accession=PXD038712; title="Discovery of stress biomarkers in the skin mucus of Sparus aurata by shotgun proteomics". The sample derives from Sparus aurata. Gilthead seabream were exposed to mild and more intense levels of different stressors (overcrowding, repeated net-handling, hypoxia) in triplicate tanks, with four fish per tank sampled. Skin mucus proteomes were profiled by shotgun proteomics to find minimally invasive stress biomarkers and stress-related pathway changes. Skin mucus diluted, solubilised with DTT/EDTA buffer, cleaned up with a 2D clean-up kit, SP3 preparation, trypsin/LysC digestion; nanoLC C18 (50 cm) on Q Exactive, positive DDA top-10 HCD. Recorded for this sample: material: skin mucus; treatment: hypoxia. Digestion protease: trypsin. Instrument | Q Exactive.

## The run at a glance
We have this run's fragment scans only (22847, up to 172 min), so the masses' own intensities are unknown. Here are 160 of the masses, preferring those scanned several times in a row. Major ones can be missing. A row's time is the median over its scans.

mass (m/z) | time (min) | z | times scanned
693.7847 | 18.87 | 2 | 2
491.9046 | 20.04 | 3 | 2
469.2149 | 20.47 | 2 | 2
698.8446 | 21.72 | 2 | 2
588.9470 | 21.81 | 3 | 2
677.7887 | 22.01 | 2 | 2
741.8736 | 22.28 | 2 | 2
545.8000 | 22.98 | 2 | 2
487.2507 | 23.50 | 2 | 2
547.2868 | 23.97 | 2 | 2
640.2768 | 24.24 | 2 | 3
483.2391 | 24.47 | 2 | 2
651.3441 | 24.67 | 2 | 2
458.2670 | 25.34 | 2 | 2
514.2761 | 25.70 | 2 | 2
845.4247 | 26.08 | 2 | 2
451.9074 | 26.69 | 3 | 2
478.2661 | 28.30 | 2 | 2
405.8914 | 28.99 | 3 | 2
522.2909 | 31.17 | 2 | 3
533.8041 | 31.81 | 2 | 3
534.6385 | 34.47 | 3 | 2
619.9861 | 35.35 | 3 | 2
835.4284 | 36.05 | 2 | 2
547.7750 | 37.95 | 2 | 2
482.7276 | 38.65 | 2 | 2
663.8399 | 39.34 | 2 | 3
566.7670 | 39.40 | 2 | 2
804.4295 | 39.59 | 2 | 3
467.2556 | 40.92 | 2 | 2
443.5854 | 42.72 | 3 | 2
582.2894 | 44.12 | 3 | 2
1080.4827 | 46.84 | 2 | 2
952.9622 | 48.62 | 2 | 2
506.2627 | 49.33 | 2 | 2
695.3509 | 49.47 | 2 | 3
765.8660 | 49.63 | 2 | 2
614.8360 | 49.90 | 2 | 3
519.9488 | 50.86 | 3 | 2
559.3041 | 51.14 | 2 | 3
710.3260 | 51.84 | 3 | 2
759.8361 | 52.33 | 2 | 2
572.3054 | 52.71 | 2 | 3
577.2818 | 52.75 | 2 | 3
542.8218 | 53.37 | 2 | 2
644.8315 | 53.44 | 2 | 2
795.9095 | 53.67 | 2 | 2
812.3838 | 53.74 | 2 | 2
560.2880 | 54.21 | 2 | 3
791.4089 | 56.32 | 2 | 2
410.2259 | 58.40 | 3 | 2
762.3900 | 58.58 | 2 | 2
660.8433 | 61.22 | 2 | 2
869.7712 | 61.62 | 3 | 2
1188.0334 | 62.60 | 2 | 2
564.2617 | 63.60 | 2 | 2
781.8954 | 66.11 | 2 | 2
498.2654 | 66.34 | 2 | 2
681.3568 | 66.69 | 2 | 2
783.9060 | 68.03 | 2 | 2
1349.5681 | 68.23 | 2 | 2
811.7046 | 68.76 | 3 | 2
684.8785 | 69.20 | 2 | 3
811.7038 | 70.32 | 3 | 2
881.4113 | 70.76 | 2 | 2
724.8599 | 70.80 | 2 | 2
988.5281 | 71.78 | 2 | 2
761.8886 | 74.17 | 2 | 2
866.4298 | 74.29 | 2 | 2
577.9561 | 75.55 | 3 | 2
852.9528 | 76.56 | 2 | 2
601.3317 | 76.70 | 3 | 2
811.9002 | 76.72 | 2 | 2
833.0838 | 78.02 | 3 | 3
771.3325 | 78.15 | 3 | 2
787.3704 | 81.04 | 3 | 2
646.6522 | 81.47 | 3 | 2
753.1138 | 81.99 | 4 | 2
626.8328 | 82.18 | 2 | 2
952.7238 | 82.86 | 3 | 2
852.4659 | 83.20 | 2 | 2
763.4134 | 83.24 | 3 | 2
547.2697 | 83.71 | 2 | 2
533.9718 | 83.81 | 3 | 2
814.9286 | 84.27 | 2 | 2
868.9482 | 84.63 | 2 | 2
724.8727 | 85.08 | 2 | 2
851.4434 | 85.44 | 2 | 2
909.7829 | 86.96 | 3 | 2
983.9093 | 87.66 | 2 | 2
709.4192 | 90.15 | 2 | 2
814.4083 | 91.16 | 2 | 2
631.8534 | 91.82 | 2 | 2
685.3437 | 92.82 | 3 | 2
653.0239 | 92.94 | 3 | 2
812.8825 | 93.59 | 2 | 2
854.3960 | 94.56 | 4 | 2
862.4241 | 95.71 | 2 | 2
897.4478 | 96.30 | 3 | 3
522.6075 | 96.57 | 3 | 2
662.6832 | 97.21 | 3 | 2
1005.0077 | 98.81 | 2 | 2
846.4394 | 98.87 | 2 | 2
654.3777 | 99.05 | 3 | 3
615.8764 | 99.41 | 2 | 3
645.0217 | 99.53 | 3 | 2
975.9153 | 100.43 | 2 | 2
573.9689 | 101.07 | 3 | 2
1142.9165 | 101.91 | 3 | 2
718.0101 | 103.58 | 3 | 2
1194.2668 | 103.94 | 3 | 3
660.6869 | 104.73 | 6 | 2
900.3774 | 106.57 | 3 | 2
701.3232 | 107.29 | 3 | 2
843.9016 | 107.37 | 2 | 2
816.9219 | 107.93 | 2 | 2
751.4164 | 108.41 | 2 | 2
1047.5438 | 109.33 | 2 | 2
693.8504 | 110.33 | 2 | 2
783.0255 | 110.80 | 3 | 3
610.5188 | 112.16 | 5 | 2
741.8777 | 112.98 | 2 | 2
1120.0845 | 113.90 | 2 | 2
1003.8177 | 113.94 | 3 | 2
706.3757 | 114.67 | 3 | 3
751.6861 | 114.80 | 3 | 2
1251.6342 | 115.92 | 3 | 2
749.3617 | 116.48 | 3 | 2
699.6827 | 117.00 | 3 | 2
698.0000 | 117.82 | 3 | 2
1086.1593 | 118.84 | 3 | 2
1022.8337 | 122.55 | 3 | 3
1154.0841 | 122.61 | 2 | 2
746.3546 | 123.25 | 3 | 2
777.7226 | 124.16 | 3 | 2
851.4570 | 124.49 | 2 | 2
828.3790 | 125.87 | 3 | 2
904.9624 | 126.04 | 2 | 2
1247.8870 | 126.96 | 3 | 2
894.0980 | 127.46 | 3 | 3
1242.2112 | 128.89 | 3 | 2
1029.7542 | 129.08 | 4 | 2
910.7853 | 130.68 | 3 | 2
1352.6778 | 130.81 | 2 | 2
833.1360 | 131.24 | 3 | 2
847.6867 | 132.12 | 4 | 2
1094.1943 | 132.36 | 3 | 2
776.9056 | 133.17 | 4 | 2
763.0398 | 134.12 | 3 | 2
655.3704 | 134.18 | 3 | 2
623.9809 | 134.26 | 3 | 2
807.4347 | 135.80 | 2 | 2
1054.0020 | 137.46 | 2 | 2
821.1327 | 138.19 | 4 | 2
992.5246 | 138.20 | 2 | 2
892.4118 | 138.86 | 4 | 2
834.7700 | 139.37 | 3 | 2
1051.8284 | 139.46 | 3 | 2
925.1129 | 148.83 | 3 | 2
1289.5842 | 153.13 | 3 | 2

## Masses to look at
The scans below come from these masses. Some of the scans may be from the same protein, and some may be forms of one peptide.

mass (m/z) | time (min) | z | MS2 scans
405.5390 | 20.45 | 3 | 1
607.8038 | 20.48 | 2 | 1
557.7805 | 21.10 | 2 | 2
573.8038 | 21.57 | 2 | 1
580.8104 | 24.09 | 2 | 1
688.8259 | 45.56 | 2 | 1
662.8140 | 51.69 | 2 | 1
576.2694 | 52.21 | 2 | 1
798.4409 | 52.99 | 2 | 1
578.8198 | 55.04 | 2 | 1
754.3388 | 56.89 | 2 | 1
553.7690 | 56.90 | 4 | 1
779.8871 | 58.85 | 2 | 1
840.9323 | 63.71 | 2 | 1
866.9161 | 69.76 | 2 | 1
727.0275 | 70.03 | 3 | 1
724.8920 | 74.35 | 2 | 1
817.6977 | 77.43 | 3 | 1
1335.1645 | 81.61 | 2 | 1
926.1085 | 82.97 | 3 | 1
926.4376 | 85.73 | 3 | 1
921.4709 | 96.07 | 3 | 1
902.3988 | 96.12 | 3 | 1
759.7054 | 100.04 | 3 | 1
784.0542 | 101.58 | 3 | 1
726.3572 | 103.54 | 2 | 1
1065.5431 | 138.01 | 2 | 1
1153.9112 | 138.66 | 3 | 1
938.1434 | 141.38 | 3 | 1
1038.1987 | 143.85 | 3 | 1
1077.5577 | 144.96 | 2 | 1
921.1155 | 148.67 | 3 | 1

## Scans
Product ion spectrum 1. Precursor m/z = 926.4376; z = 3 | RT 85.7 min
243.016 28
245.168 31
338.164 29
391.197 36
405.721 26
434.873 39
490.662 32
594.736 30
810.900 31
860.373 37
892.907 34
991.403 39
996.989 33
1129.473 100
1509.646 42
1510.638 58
Peak assignments: 391.20 b(4), 860.37 y(8), 1129.47 y(11), 1509.65 y(15), 1510.64 y(15) isotope
Call: LGYGLLSGEYSKPAPDPGDEN[Deamidated]GASEPR (prob. 0.50)

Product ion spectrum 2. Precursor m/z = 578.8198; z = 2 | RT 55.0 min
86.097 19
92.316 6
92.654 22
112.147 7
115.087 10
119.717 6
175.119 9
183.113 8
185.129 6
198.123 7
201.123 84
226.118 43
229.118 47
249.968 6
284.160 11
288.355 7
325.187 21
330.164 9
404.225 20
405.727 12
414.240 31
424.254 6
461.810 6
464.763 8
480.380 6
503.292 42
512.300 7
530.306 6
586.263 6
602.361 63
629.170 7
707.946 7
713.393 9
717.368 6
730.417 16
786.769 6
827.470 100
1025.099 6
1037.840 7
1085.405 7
Peak assignments: 86.10 imm(L/I), 175.12 y(1), 198.12 internal-PQ-CO, 201.12 a(2), 226.12 internal-PQ, 229.12 b(2), 325.19 internal-PQV, 330.16 b(3), 404.23 y(4), 405.73 y(8)-NH3 2+, 414.24 y(8) 2+, 424.25 internal-PQVV, 464.76 y(9) 2+, 503.29 y(5), 512.30 y(10)-H2O 2+, 602.36 y(6), 713.39 y(7)-NH3, 730.42 y(7), 827.47 y(8)
Call: DLTPQVVSAAR (prob. 0.99)

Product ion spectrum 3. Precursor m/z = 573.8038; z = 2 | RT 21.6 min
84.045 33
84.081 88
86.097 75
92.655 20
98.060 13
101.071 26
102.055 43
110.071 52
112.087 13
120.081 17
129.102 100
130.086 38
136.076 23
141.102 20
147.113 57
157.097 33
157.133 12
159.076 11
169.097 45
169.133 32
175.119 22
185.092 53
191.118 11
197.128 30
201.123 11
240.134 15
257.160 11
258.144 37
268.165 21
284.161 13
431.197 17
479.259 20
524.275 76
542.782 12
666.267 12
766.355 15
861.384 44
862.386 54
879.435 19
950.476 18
Peak assignments: 84.05 imm(E-H2O), 84.08 imm(K-NH3), 86.10 imm(L/I), 101.07 imm(Q), 102.06 imm(E), 129.10 y(1)-H2O, 130.09 y(1)-NH3, 147.11 y(1), 169.13 a(2), 197.13 b(2), 258.14 y(2)-H2O, 268.17 b(3), 766.36 y(7), 879.44 y(8), 950.48 y(9)
Call: VPAIQTSSSEK (prob. 0.99)

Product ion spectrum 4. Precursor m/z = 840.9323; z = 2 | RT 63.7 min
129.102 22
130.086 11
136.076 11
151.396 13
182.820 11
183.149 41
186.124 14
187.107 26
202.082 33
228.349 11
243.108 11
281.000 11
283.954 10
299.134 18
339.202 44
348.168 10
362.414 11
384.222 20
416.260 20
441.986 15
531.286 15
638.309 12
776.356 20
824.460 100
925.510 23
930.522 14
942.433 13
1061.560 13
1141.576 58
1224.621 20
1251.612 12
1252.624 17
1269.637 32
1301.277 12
Peak assignments: 202.08 b(2), 299.13 b(3), 339.20 internal-PIQ, 416.26 y(3), 531.29 y(4), 824.46 y(7), 925.51 y(8), 1141.58 y(10), 1252.62 y(11)-NH3, 1269.64 y(11)
Call: SNPIQSETPPVDQLR (prob. 0.99)

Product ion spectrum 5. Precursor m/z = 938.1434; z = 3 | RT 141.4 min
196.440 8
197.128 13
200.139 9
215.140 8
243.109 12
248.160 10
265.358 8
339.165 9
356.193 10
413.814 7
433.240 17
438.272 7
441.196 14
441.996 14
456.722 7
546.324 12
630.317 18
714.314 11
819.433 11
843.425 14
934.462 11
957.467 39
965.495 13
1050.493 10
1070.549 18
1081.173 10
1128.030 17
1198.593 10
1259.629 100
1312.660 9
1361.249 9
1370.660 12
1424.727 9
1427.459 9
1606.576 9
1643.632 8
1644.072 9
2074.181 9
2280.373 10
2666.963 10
Peak assignments: 197.13 b(2), 243.11 internal-QN, 248.16 y(2), 356.19 internal-NLQ, 433.24 y(4), 438.27 b(4), 441.20 internal-PLDD, 546.32 y(5), 630.32 y(11) 2+, 714.31 internal-PLDDC[Carbamidomethyl]L, 819.43 y(7), 843.43 b(7), 934.46 y(8), 957.47 b(8), 1070.55 b(9), 1259.63 y(11), 1312.66 b(11), 1370.66 y(12)-NH3
Call: VPLQEFENLQNLQPLDDC[Carbamidomethyl]LIGQTK (prob. 0.99)

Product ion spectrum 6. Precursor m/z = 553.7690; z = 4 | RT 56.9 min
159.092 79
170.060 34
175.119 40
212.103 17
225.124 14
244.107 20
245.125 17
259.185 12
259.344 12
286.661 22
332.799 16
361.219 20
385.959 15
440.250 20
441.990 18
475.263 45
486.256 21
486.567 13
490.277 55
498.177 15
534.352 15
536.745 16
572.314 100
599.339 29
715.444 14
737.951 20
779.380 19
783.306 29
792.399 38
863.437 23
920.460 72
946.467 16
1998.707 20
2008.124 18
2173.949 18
Peak assignments: 175.12 y(1), 245.13 y(2)-NH3, 286.66 y(5) 2+, 361.22 y(3), 475.26 y(4), 486.26 b(4), 498.18 internal-HNMD, 572.31 y(5), 599.34 b(5)
Call: KLEDIC[Carbamidomethyl]PSTHNMDVPNVSR (prob. 0.90)

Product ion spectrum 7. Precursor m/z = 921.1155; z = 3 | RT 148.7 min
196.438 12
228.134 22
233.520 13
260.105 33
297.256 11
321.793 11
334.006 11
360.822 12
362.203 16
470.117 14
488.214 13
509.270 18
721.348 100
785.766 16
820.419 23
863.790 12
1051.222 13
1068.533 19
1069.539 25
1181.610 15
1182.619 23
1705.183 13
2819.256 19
Peak assignments: 228.13 b(2), 260.11 internal-MQ, 362.20 y(3), 488.21 internal-PDFQ, 509.27 y(4), 721.35 y(6), 820.42 y(7), 1068.53 y(9), 1069.54 y(9) isotope, 1181.61 y(10)
Call: NLGNSC[Carbamidomethyl]YLNSVMQVLFTVPDFQSK (prob. 0.90)

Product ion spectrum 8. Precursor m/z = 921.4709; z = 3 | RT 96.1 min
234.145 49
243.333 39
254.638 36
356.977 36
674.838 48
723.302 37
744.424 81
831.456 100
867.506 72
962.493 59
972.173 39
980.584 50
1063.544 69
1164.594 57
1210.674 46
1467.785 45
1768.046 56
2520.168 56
Peak assignments: 234.15 y(2), 744.42 y(8), 831.46 y(9), 867.51 b(9), 962.49 y(10), 980.58 b(10), 1063.54 y(11), 1164.59 y(12), 1210.67 b(12), 1467.79 b(14)
Call: LRGPVGTSVLTEEQMTTMSPTAAAVSK (prob. 0.90)

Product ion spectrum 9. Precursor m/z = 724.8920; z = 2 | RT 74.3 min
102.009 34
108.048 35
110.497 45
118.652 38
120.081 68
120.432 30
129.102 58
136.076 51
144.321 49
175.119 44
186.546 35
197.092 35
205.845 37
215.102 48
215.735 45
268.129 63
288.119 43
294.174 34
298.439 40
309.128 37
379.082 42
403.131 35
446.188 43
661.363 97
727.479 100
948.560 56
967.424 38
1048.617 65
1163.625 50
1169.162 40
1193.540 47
Peak assignments: 136.08 imm(Y), 175.12 y(1), 197.09 b(2)-H2O, 215.10 b(2), 268.13 b(3)-H2O, 288.12 internal-TAD, 727.48 y(6), 1048.62 y(9), 1163.63 y(10)
Call: [Acetyl]-ATADTGYLTPLKR (prob. 0.85)

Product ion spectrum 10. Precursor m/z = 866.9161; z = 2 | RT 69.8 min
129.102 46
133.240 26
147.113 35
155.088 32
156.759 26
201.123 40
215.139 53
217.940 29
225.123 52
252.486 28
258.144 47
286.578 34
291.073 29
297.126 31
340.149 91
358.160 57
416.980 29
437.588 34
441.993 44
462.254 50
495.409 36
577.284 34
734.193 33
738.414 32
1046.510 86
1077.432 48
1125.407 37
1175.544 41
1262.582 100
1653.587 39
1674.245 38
Peak assignments: 129.10 y(1)-H2O, 147.11 y(1), 201.12 internal-LS, 215.14 a(2), 225.12 b(2)-H2O, 340.15 b(3)-H2O, 358.16 b(3), 462.25 y(4), 577.28 y(5), 1046.51 y(9), 1175.54 y(10), 1262.58 y(11)
Call: ELDLSENNLQDSEVK (prob. 0.99)

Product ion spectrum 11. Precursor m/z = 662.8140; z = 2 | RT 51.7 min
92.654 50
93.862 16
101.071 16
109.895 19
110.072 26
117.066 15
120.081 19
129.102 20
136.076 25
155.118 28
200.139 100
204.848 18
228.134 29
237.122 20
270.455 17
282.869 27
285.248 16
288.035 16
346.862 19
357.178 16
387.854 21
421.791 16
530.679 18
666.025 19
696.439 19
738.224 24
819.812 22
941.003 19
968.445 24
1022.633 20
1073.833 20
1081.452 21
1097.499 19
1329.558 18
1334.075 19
Peak assignments: 101.07 imm(Q), 120.08 imm(F), 129.10 y(1)-H2O, 200.14 a(2), 228.13 b(2), 357.18 b(3), 968.45 y(8), 1097.50 y(9)
Call: NLEGTEC[Carbamidomethyl]QVFK (prob. 0.60)

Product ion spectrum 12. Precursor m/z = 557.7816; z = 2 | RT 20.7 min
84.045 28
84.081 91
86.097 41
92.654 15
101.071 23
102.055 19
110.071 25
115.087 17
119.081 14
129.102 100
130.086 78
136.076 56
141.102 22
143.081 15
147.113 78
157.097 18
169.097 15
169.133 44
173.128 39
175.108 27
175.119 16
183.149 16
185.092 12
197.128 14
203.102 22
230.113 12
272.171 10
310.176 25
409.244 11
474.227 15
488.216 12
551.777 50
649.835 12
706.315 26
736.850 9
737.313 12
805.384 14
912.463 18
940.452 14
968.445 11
Peak assignments: 84.08 imm(K-NH3), 129.10 y(1)-H2O, 130.09 y(1)-NH3, 136.08 imm(Y), 147.11 y(1), 175.11 a(2), 185.09 b(2)-H2O, 203.10 b(2), 310.18 y(2), 409.24 y(3), 706.32 b(6), 805.38 b(7), 912.46 y(7), 940.45 a(8), 968.45 b(8)
Call: TTTMRDVYK (prob. 0.99)

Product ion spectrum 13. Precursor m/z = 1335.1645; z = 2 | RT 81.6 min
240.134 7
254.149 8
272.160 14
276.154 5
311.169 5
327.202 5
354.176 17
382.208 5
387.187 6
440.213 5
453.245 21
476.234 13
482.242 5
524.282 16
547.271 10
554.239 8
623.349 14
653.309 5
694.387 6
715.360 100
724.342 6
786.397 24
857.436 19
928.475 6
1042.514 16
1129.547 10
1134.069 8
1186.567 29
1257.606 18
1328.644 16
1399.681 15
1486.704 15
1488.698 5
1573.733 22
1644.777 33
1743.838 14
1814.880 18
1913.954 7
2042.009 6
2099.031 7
Peak assignments: 254.15 b(3)-H2O, 272.16 b(3), 276.15 y(2), 311.17 internal-NVP, 387.19 y(3)-H2O, 440.21 internal-NVPE, 715.36 y(6), 1913.95 y(17)
Call: IASPKVC[Carbamidomethyl]GYVHAEAKDLDNVPEEK (prob. 0.60)

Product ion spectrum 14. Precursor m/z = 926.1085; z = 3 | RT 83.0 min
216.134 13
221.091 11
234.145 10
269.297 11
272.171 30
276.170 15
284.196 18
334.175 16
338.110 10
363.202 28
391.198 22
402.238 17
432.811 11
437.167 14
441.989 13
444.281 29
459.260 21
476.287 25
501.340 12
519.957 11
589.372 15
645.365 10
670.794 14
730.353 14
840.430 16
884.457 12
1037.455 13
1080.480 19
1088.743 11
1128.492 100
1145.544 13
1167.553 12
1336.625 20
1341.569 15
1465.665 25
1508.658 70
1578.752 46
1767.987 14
Peak assignments: 272.17 y(2), 284.20 internal-GLL, 334.18 b(3), 363.20 a(4), 391.20 b(4), 437.17 internal-SGEY, 670.79 y(13) 2+, 730.35 y(7), 1080.48 y(21) 2+, 1128.49 y(11), 1508.66 y(15)
Call: LGYGLLSGEYSKPAPDPGDENGASEPR (prob. 0.90)

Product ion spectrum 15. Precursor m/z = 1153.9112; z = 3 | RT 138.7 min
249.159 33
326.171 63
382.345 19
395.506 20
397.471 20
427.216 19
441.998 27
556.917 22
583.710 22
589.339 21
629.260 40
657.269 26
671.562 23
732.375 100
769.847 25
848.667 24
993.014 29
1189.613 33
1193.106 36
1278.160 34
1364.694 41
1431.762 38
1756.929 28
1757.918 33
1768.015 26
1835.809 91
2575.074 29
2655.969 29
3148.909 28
Peak assignments: 249.16 a(2), 326.17 internal-PEV, 629.26 internal-PEVMGD, 732.38 y(6), 993.01 y(17) 2+, 1189.61 y(10), 1193.11 y(21) 2+, 1278.16 y(23) 2+, 1364.69 b(25) 2+, 1431.76 y(12), 1756.93 y(15), 1757.92 y(15) isotope
Call: YLPEVMGDGLASQ[Deamidated]INNPEVEIDITKPDMTIR (prob. 0.25); else YLPEVMGDGLASQIN[Deamidated]NPEVEIDITKPDMTIR (prob. 0.10); else YLPEVMGDGLASQINN[Deamidated]PEVEIDITKPDMTIR (prob. 0.10); else YLPEVMGDGLASQINNPEVEIDITKPDMTIR isolated at M+1 (prob. 0.10)

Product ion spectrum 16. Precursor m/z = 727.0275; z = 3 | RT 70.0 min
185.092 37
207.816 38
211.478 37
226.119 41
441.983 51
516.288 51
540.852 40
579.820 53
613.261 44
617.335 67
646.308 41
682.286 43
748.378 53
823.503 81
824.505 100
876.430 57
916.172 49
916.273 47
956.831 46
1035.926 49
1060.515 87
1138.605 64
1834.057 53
Peak assignments: no ion series assigned
Call: no confident match

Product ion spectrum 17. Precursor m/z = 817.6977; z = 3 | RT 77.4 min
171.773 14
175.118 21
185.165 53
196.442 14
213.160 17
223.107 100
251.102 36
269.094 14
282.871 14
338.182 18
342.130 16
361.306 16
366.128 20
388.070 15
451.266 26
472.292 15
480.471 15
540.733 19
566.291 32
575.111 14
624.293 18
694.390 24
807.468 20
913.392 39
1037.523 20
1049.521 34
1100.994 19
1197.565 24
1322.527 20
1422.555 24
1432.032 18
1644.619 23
Peak assignments: 175.12 y(1), 223.11 a(2), 251.10 b(2), 338.18 y(2), 366.13 b(3), 451.27 y(3), 566.29 y(4), 694.39 y(5), 807.47 y(6), 1037.52 y(8), 1100.99 y(18) 2+, 1197.57 y(9), 1644.62 b(14)
Call: SYDATTHFETTC[Carbamidomethyl]DDIKDIYR (prob. 0.99)

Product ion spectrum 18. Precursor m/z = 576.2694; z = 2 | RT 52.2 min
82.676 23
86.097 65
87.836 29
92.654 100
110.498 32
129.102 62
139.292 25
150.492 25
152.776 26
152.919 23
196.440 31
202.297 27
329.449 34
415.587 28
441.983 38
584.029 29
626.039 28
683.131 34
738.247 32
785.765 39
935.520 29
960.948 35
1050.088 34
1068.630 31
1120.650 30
Peak assignments: no ion series assigned
Call: no reliable match

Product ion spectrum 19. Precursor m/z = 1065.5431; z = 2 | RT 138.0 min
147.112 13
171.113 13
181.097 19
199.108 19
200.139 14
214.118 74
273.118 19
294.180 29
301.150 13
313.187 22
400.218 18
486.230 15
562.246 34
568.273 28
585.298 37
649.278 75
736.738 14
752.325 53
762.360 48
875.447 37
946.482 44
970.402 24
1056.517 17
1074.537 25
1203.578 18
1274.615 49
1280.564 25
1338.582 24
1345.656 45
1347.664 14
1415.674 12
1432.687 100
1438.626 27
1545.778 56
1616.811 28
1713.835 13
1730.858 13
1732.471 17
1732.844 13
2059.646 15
Peak assignments: 147.11 y(1), 214.12 b(2), 273.12 internal-SNA, 301.15 internal-NVS, 313.19 b(3), 400.22 b(4), 562.25 y(5), 568.27 b(6)-NH3, 585.30 b(6), 649.28 y(6), 762.36 y(7), 875.45 y(8), 946.48 y(9), 1074.54 y(10), 1203.58 y(11), 1274.62 y(12), 1345.66 y(13), 1432.69 y(14), 1545.78 y(15), 1616.81 y(16), 1713.84 y(17)-NH3, 1730.86 y(17)
Call: VNVSNALSAAEQALLSGNEDK (prob. 0.90)

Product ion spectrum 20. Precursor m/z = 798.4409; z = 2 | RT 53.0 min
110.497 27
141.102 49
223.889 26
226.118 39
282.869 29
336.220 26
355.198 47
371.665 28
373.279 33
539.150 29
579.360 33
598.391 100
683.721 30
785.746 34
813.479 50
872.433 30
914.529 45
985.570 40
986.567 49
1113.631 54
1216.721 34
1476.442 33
Peak assignments: no ion series assigned
Call: not identified

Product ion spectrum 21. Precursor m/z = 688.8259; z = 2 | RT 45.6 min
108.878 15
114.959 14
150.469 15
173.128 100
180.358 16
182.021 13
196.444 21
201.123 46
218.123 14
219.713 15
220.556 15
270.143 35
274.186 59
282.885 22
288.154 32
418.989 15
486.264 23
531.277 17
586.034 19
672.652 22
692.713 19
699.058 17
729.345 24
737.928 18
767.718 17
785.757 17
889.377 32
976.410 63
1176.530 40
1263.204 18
Peak assignments: 173.13 a(2), 201.12 b(2), 270.14 b(3)-H2O, 274.19 y(2), 288.15 b(3), 486.26 y(4), 729.35 y(6), 889.38 y(7), 976.41 y(8), 1176.53 y(10)
Call: SLSISC[Carbamidomethyl]ENPDVR (prob. 0.99)

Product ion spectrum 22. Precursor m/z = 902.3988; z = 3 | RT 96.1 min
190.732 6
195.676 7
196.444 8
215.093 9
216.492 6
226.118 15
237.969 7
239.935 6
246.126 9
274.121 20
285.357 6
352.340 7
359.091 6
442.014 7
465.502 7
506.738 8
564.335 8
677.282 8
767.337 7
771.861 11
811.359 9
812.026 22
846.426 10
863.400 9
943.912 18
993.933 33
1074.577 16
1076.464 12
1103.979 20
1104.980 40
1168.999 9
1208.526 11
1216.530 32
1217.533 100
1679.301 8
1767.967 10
Peak assignments: 246.13 a(2), 274.12 b(2), 811.36 y(21) 3+, 863.40 y(15) 2+, 993.93 y(17) 2+, 1103.98 y(19) 2+, 1216.53 y(21) 2+
Call: IC[Carbamidomethyl]PQGYTC[Carbamidomethyl]C[Carbamidomethyl]TSGMEDELATLSRR (prob. 0.60)

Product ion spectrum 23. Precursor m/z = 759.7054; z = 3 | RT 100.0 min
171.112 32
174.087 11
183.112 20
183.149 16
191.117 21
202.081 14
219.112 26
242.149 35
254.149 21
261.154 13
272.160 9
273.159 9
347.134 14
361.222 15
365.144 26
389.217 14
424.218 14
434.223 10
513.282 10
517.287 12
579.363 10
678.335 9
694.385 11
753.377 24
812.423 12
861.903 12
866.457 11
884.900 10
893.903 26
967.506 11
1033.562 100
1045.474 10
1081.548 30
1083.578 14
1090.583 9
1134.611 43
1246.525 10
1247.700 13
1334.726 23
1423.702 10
Peak assignments: 174.09 a(2), 202.08 b(2), 254.15 internal-ASI-H2O, 272.16 internal-ASI, 347.13 b(3)-H2O, 365.14 b(3), 517.29 y(8) 2+, 579.36 y(4), 694.39 y(5), 1033.56 y(8), 1134.61 y(9), 1247.70 y(10), 1334.73 y(11)
Call: NSYYGAESASITPLEDLYKR (prob. 0.90)

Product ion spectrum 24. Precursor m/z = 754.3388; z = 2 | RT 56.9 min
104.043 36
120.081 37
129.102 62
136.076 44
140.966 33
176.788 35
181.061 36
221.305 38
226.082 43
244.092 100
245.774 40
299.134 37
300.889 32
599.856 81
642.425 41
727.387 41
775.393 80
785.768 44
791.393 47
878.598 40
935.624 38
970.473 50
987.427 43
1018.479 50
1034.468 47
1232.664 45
Peak assignments: 226.08 b(3)-H2O, 244.09 b(3), 727.39 y(7)-CH4SO, 791.39 y(7), 970.47 y(9)-CH4SO, 1034.47 y(9)
Call: AGDMVNEPMM[Oxidation]VAAR (prob. 0.25); else AGDMVNEPM[Oxidation]MVAAR (prob. 0.20); else AGDM[Oxidation]VNEPMMVAAR (prob. 0.15)
The doubt is over which residue is modified.

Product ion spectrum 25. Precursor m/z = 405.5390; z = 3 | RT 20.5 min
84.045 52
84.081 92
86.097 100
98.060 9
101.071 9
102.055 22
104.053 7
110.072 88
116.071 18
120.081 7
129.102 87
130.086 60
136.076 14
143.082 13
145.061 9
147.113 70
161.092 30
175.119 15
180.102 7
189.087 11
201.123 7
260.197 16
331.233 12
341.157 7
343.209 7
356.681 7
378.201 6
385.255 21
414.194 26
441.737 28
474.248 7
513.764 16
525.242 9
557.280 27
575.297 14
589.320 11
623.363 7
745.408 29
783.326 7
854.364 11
Peak assignments: 84.05 imm(E-H2O), 84.08 imm(K-NH3), 86.10 imm(L/I), 102.06 imm(E), 110.07 imm(H), 129.10 y(1)-H2O, 130.09 y(1)-NH3, 145.06 internal-SG, 147.11 y(1), 161.09 a(2), 189.09 b(2), 260.20 y(2), 331.23 y(3), 441.74 y(8) 2+, 513.76 y(10) 2+, 557.28 y(11) 2+, 589.32 y(5), 745.41 y(7)
Call: TSGSHGVEEALK (prob. 0.99)

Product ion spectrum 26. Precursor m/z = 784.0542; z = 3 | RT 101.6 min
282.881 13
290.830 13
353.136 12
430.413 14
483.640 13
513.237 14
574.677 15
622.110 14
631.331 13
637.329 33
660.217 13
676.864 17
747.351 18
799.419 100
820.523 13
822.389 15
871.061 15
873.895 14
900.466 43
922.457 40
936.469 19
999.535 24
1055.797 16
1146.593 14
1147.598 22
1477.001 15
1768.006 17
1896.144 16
Peak assignments: 631.33 y(5), 747.35 b(7), 799.42 y(7), 900.47 y(8), 999.54 y(9), 1146.59 y(10)
Call: SSSDKLEPTC[Carbamidomethyl]VFVTPAGNWVR (prob. 0.90)

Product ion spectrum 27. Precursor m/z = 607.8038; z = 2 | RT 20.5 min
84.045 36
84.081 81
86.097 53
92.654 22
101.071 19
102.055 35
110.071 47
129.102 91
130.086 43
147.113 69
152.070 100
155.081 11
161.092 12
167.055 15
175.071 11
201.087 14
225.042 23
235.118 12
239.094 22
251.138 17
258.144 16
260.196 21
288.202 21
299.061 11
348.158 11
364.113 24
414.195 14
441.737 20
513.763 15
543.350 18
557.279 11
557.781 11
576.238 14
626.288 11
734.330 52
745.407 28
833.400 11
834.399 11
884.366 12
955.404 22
The same neutral mass as scan 25, in a different charge state and at about the same time. The peaks in common include scan 25's y(1), y(2), y(7), y(8) 2+, y(10) 2+ and y(11) 2+.
Peak assignments: 84.05 imm(E-H2O), 84.08 imm(K-NH3), 86.10 imm(L/I), 102.06 imm(E), 110.07 imm(H), 129.10 y(1)-H2O, 130.09 y(1)-NH3, 147.11 y(1), 161.09 a(2), 260.20 y(2), 441.74 y(8) 2+, 513.76 y(10) 2+, 557.28 y(11) 2+, 557.78 y(11) 2+ isotope, 626.29 b(7), 745.41 y(7), 884.37 b(9), 955.40 b(10)
Call: TSGSHGVEEALK (prob. 0.99)

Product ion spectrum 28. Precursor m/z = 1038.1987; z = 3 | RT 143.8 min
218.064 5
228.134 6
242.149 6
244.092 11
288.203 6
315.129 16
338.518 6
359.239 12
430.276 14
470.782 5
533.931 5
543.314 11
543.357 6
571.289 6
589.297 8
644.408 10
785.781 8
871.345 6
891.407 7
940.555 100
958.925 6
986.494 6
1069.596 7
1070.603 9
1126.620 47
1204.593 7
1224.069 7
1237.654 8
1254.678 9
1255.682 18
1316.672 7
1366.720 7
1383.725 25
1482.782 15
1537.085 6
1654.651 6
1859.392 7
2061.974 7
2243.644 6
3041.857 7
Peak assignments: 228.13 internal-IN, 242.15 internal-LQ, 244.09 internal-NE, 288.20 y(2), 315.13 internal-NEA, 359.24 y(3), 430.28 y(4), 470.78 y(9) 2+, 543.36 y(5), 571.29 b(5)-H2O, 589.30 b(5), 644.41 y(6), 940.56 y(9), 986.49 b(9)-H2O, 1069.60 y(10), 1070.60 y(10) isotope, 1126.62 y(11), 1237.65 y(12)-NH3, 1254.68 y(12), 1316.67 b(12), 1383.73 y(13), 1482.78 y(14)
Call: EALQFSQSIQAINEAVEQGEPAQTLAALR (prob. 0.99)

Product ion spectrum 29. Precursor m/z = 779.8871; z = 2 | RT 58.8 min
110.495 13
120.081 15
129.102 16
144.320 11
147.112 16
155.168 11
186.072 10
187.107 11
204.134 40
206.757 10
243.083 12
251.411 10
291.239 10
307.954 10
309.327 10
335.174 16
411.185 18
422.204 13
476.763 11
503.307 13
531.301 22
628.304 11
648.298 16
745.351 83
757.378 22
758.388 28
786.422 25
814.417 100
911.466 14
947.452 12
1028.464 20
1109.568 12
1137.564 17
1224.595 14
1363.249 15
Peak assignments: 120.08 imm(F), 129.10 y(1)-H2O, 147.11 y(1), 187.11 y(2)-NH3, 204.13 y(2), 335.17 y(3), 411.19 internal-PPES, 422.20 y(4), 503.31 a(4), 531.30 b(4), 628.30 y(12) 2+, 648.30 y(6), 745.35 y(7), 786.42 a(7), 814.42 b(7), 911.47 b(8), 1028.46 y(10), 1109.57 a(10), 1137.56 b(10), 1224.60 b(11)
Call: RFNLPGEPPESMGK (prob. 0.99)

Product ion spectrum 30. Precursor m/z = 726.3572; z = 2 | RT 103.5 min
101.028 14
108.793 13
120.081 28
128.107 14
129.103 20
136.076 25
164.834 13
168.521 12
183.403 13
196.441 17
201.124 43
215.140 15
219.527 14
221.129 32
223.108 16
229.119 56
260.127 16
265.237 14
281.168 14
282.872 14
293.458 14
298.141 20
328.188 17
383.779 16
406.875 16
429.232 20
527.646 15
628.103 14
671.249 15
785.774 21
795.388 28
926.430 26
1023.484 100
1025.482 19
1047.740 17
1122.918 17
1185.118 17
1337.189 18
Peak assignments: 136.08 imm(Y), 429.23 b(3), 795.39 y(6), 1023.48 y(8)
Call: KNWDLYPSC[Carbamidomethyl]LR (prob. 0.60)

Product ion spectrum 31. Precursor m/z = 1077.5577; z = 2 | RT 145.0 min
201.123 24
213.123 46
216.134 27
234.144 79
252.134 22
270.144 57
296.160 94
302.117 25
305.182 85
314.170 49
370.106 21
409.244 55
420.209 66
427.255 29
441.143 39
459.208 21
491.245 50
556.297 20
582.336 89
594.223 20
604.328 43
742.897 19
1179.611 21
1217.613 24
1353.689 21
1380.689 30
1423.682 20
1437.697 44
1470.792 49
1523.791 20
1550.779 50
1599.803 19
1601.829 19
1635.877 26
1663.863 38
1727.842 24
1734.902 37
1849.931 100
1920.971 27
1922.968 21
Peak assignments: 201.12 internal-VT, 213.12 b(2), 216.13 y(2)-H2O, 234.14 y(2), 296.16 b(3)-H2O, 305.18 y(3), 314.17 b(3), 409.24 b(4)-H2O, 420.21 y(4), 427.26 b(4), 459.21 internal-TIED, 491.25 y(5), 556.30 b(5), 604.33 y(6), 1217.61 b(10), 1437.70 b(12), 1550.78 b(13), 1635.88 a(14), 1663.86 b(14), 1727.84 y(15), 1734.90 b(15), 1849.93 b(16), 1920.97 b(17)
Call: [Acetyl]-AVTIEDLYRNYGLLADASK (prob. 0.99)

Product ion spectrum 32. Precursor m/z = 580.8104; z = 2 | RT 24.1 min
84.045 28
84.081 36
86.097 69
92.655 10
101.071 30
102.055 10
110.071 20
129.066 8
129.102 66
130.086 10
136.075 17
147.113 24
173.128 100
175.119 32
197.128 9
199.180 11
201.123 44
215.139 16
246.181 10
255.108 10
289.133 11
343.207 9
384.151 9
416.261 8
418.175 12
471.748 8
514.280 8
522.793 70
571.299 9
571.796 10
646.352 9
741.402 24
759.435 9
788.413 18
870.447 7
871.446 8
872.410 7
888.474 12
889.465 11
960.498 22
Peak assignments: 84.05 imm(E-H2O), 84.08 imm(K-NH3), 86.10 imm(L/I), 102.06 imm(E), 129.10 y(1)-H2O, 130.09 y(1)-NH3, 147.11 y(1), 173.13 a(2), 201.12 b(2), 471.75 y(10)-H2O 2+, 788.41 y(8), 871.45 y(9)-H2O, 889.47 y(9), 960.50 y(10)
Call: TVATGGGEVIEK (prob. 0.90)

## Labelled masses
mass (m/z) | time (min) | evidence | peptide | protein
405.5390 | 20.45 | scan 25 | TSGSHGVEEALK | VCL
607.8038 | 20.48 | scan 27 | TSGSHGVEEALK | VCL
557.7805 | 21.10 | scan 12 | TTTMRDVYK | GDI2
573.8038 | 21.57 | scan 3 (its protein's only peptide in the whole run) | VPAIQTSSSEK | DST (rests on one peptide)
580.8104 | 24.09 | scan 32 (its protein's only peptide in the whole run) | TVATGGGEVIEK | MYO1G (rests on one peptide)
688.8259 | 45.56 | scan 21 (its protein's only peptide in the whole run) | SLSISC[Carbamidomethyl]ENPDVR | Tripartite motif-containing protein 16-like (A0A671UQ04) (rests on one peptide)
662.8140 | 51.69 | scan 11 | NLEGTEC[Carbamidomethyl]QVFK (uncertain) | FLII, if the peptide is right
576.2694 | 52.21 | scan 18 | no label | -
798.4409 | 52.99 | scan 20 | no label | -
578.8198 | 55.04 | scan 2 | DLTPQVVSAAR | VCL
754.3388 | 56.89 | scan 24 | AGDMVNEPMM[Oxidation]VAAR (only a guess) | VCL, if the peptide is right
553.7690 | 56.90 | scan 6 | KLEDIC[Carbamidomethyl]PSTHNMDVPNVSR | eif5a2
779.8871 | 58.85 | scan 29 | RFNLPGEPPESMGK | GDI2
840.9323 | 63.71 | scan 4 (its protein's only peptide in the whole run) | SNPIQSETPPVDQLR | Septin-type G domain-containing protein (A0A671WIY5) (rests on one peptide)
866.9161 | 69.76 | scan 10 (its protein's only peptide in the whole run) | ELDLSENNLQDSEVK | a variant or close relative of NACHT domain-containing protein (A0A671XH63) (rests on one peptide)
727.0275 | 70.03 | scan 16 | no label | -
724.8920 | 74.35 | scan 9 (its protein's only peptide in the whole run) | [Acetyl]-ATADTGYLTPLKR | AIG1-type G domain-containing protein (A0A671V9M3) (rests on one peptide)
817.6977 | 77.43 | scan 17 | SYDATTHFETTC[Carbamidomethyl]DDIKDIYR | GDI2
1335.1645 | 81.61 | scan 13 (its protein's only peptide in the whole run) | IASPKVC[Carbamidomethyl]GYVHAEAKDLDNVPEEK (uncertain) | ADAM17, if the peptide is right (rests on one peptide)
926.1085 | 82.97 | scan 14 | LGYGLLSGEYSKPAPDPGDENGASEPR | USP5
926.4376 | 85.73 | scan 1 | LGYGLLSGEYSKPAPDPGDEN[Deamidated]GASEPR (only a guess) | USP5, if the peptide is right
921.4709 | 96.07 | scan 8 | LRGPVGTSVLTEEQMTTMSPTAAAVSK | TPR
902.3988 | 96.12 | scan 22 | IC[Carbamidomethyl]PQGYTC[Carbamidomethyl]C[Carbamidomethyl]TSGMEDELATLSRR (uncertain) | GPC1, if the peptide is right
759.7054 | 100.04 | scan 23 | NSYYGAESASITPLEDLYKR | GDI2
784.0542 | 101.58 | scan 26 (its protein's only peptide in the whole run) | SSSDKLEPTC[Carbamidomethyl]VFVTPAGNWVR | LY75 (rests on one peptide)
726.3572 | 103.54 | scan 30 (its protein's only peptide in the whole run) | KNWDLYPSC[Carbamidomethyl]LR (uncertain) | THUMPD3, if the peptide is right (rests on one peptide)
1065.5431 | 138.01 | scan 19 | VNVSNALSAAEQALLSGNEDK | IQGAP1
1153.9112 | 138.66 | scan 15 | YLPEVMGDGLASQ[Deamidated]INNPEVEIDITKPDMTIR (only a guess) | GPC1, if the peptide is right
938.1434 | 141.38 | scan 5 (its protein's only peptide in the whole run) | VPLQEFENLQNLQPLDDC[Carbamidomethyl]LIGQTK | PTPN13 (rests on one peptide)
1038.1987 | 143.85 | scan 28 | EALQFSQSIQAINEAVEQGEPAQTLAALR | IQGAP1
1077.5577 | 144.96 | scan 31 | [Acetyl]-AVTIEDLYRNYGLLADASK | API5
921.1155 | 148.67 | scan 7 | NLGNSC[Carbamidomethyl]YLNSVMQVLFTVPDFQSK | USP5

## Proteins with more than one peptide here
- Scans 2, 25 and 27: 2 peptides of Vinculin (VCL, A0A671YIS2). These scans cover residues 217-228 and 670-680 of its 1066 residues. Scan 24 may belong here too.
- Scans 7 and 14: 2 peptides of Ubiquitin carboxyl-terminal hydrolase (USP5, A0A671YFJ7). These scans cover residues 327-350 and 377-403 of its 847 residues. Scan 1 may belong here too.
- Scans 12, 17, 23 and 29: 4 peptides of Rab GDP dissociation inhibitor (GDI2, A0A671WSN2). These scans cover residues 36-68, 165-173 and 403-422 of its 446 residues.
- Scans 19 and 28: 2 peptides of IQ motif containing GTPase activating protein 1 (IQGAP1, A0A671W1W4). These scans cover residues 302-322 and 616-644 of its 1653 residues.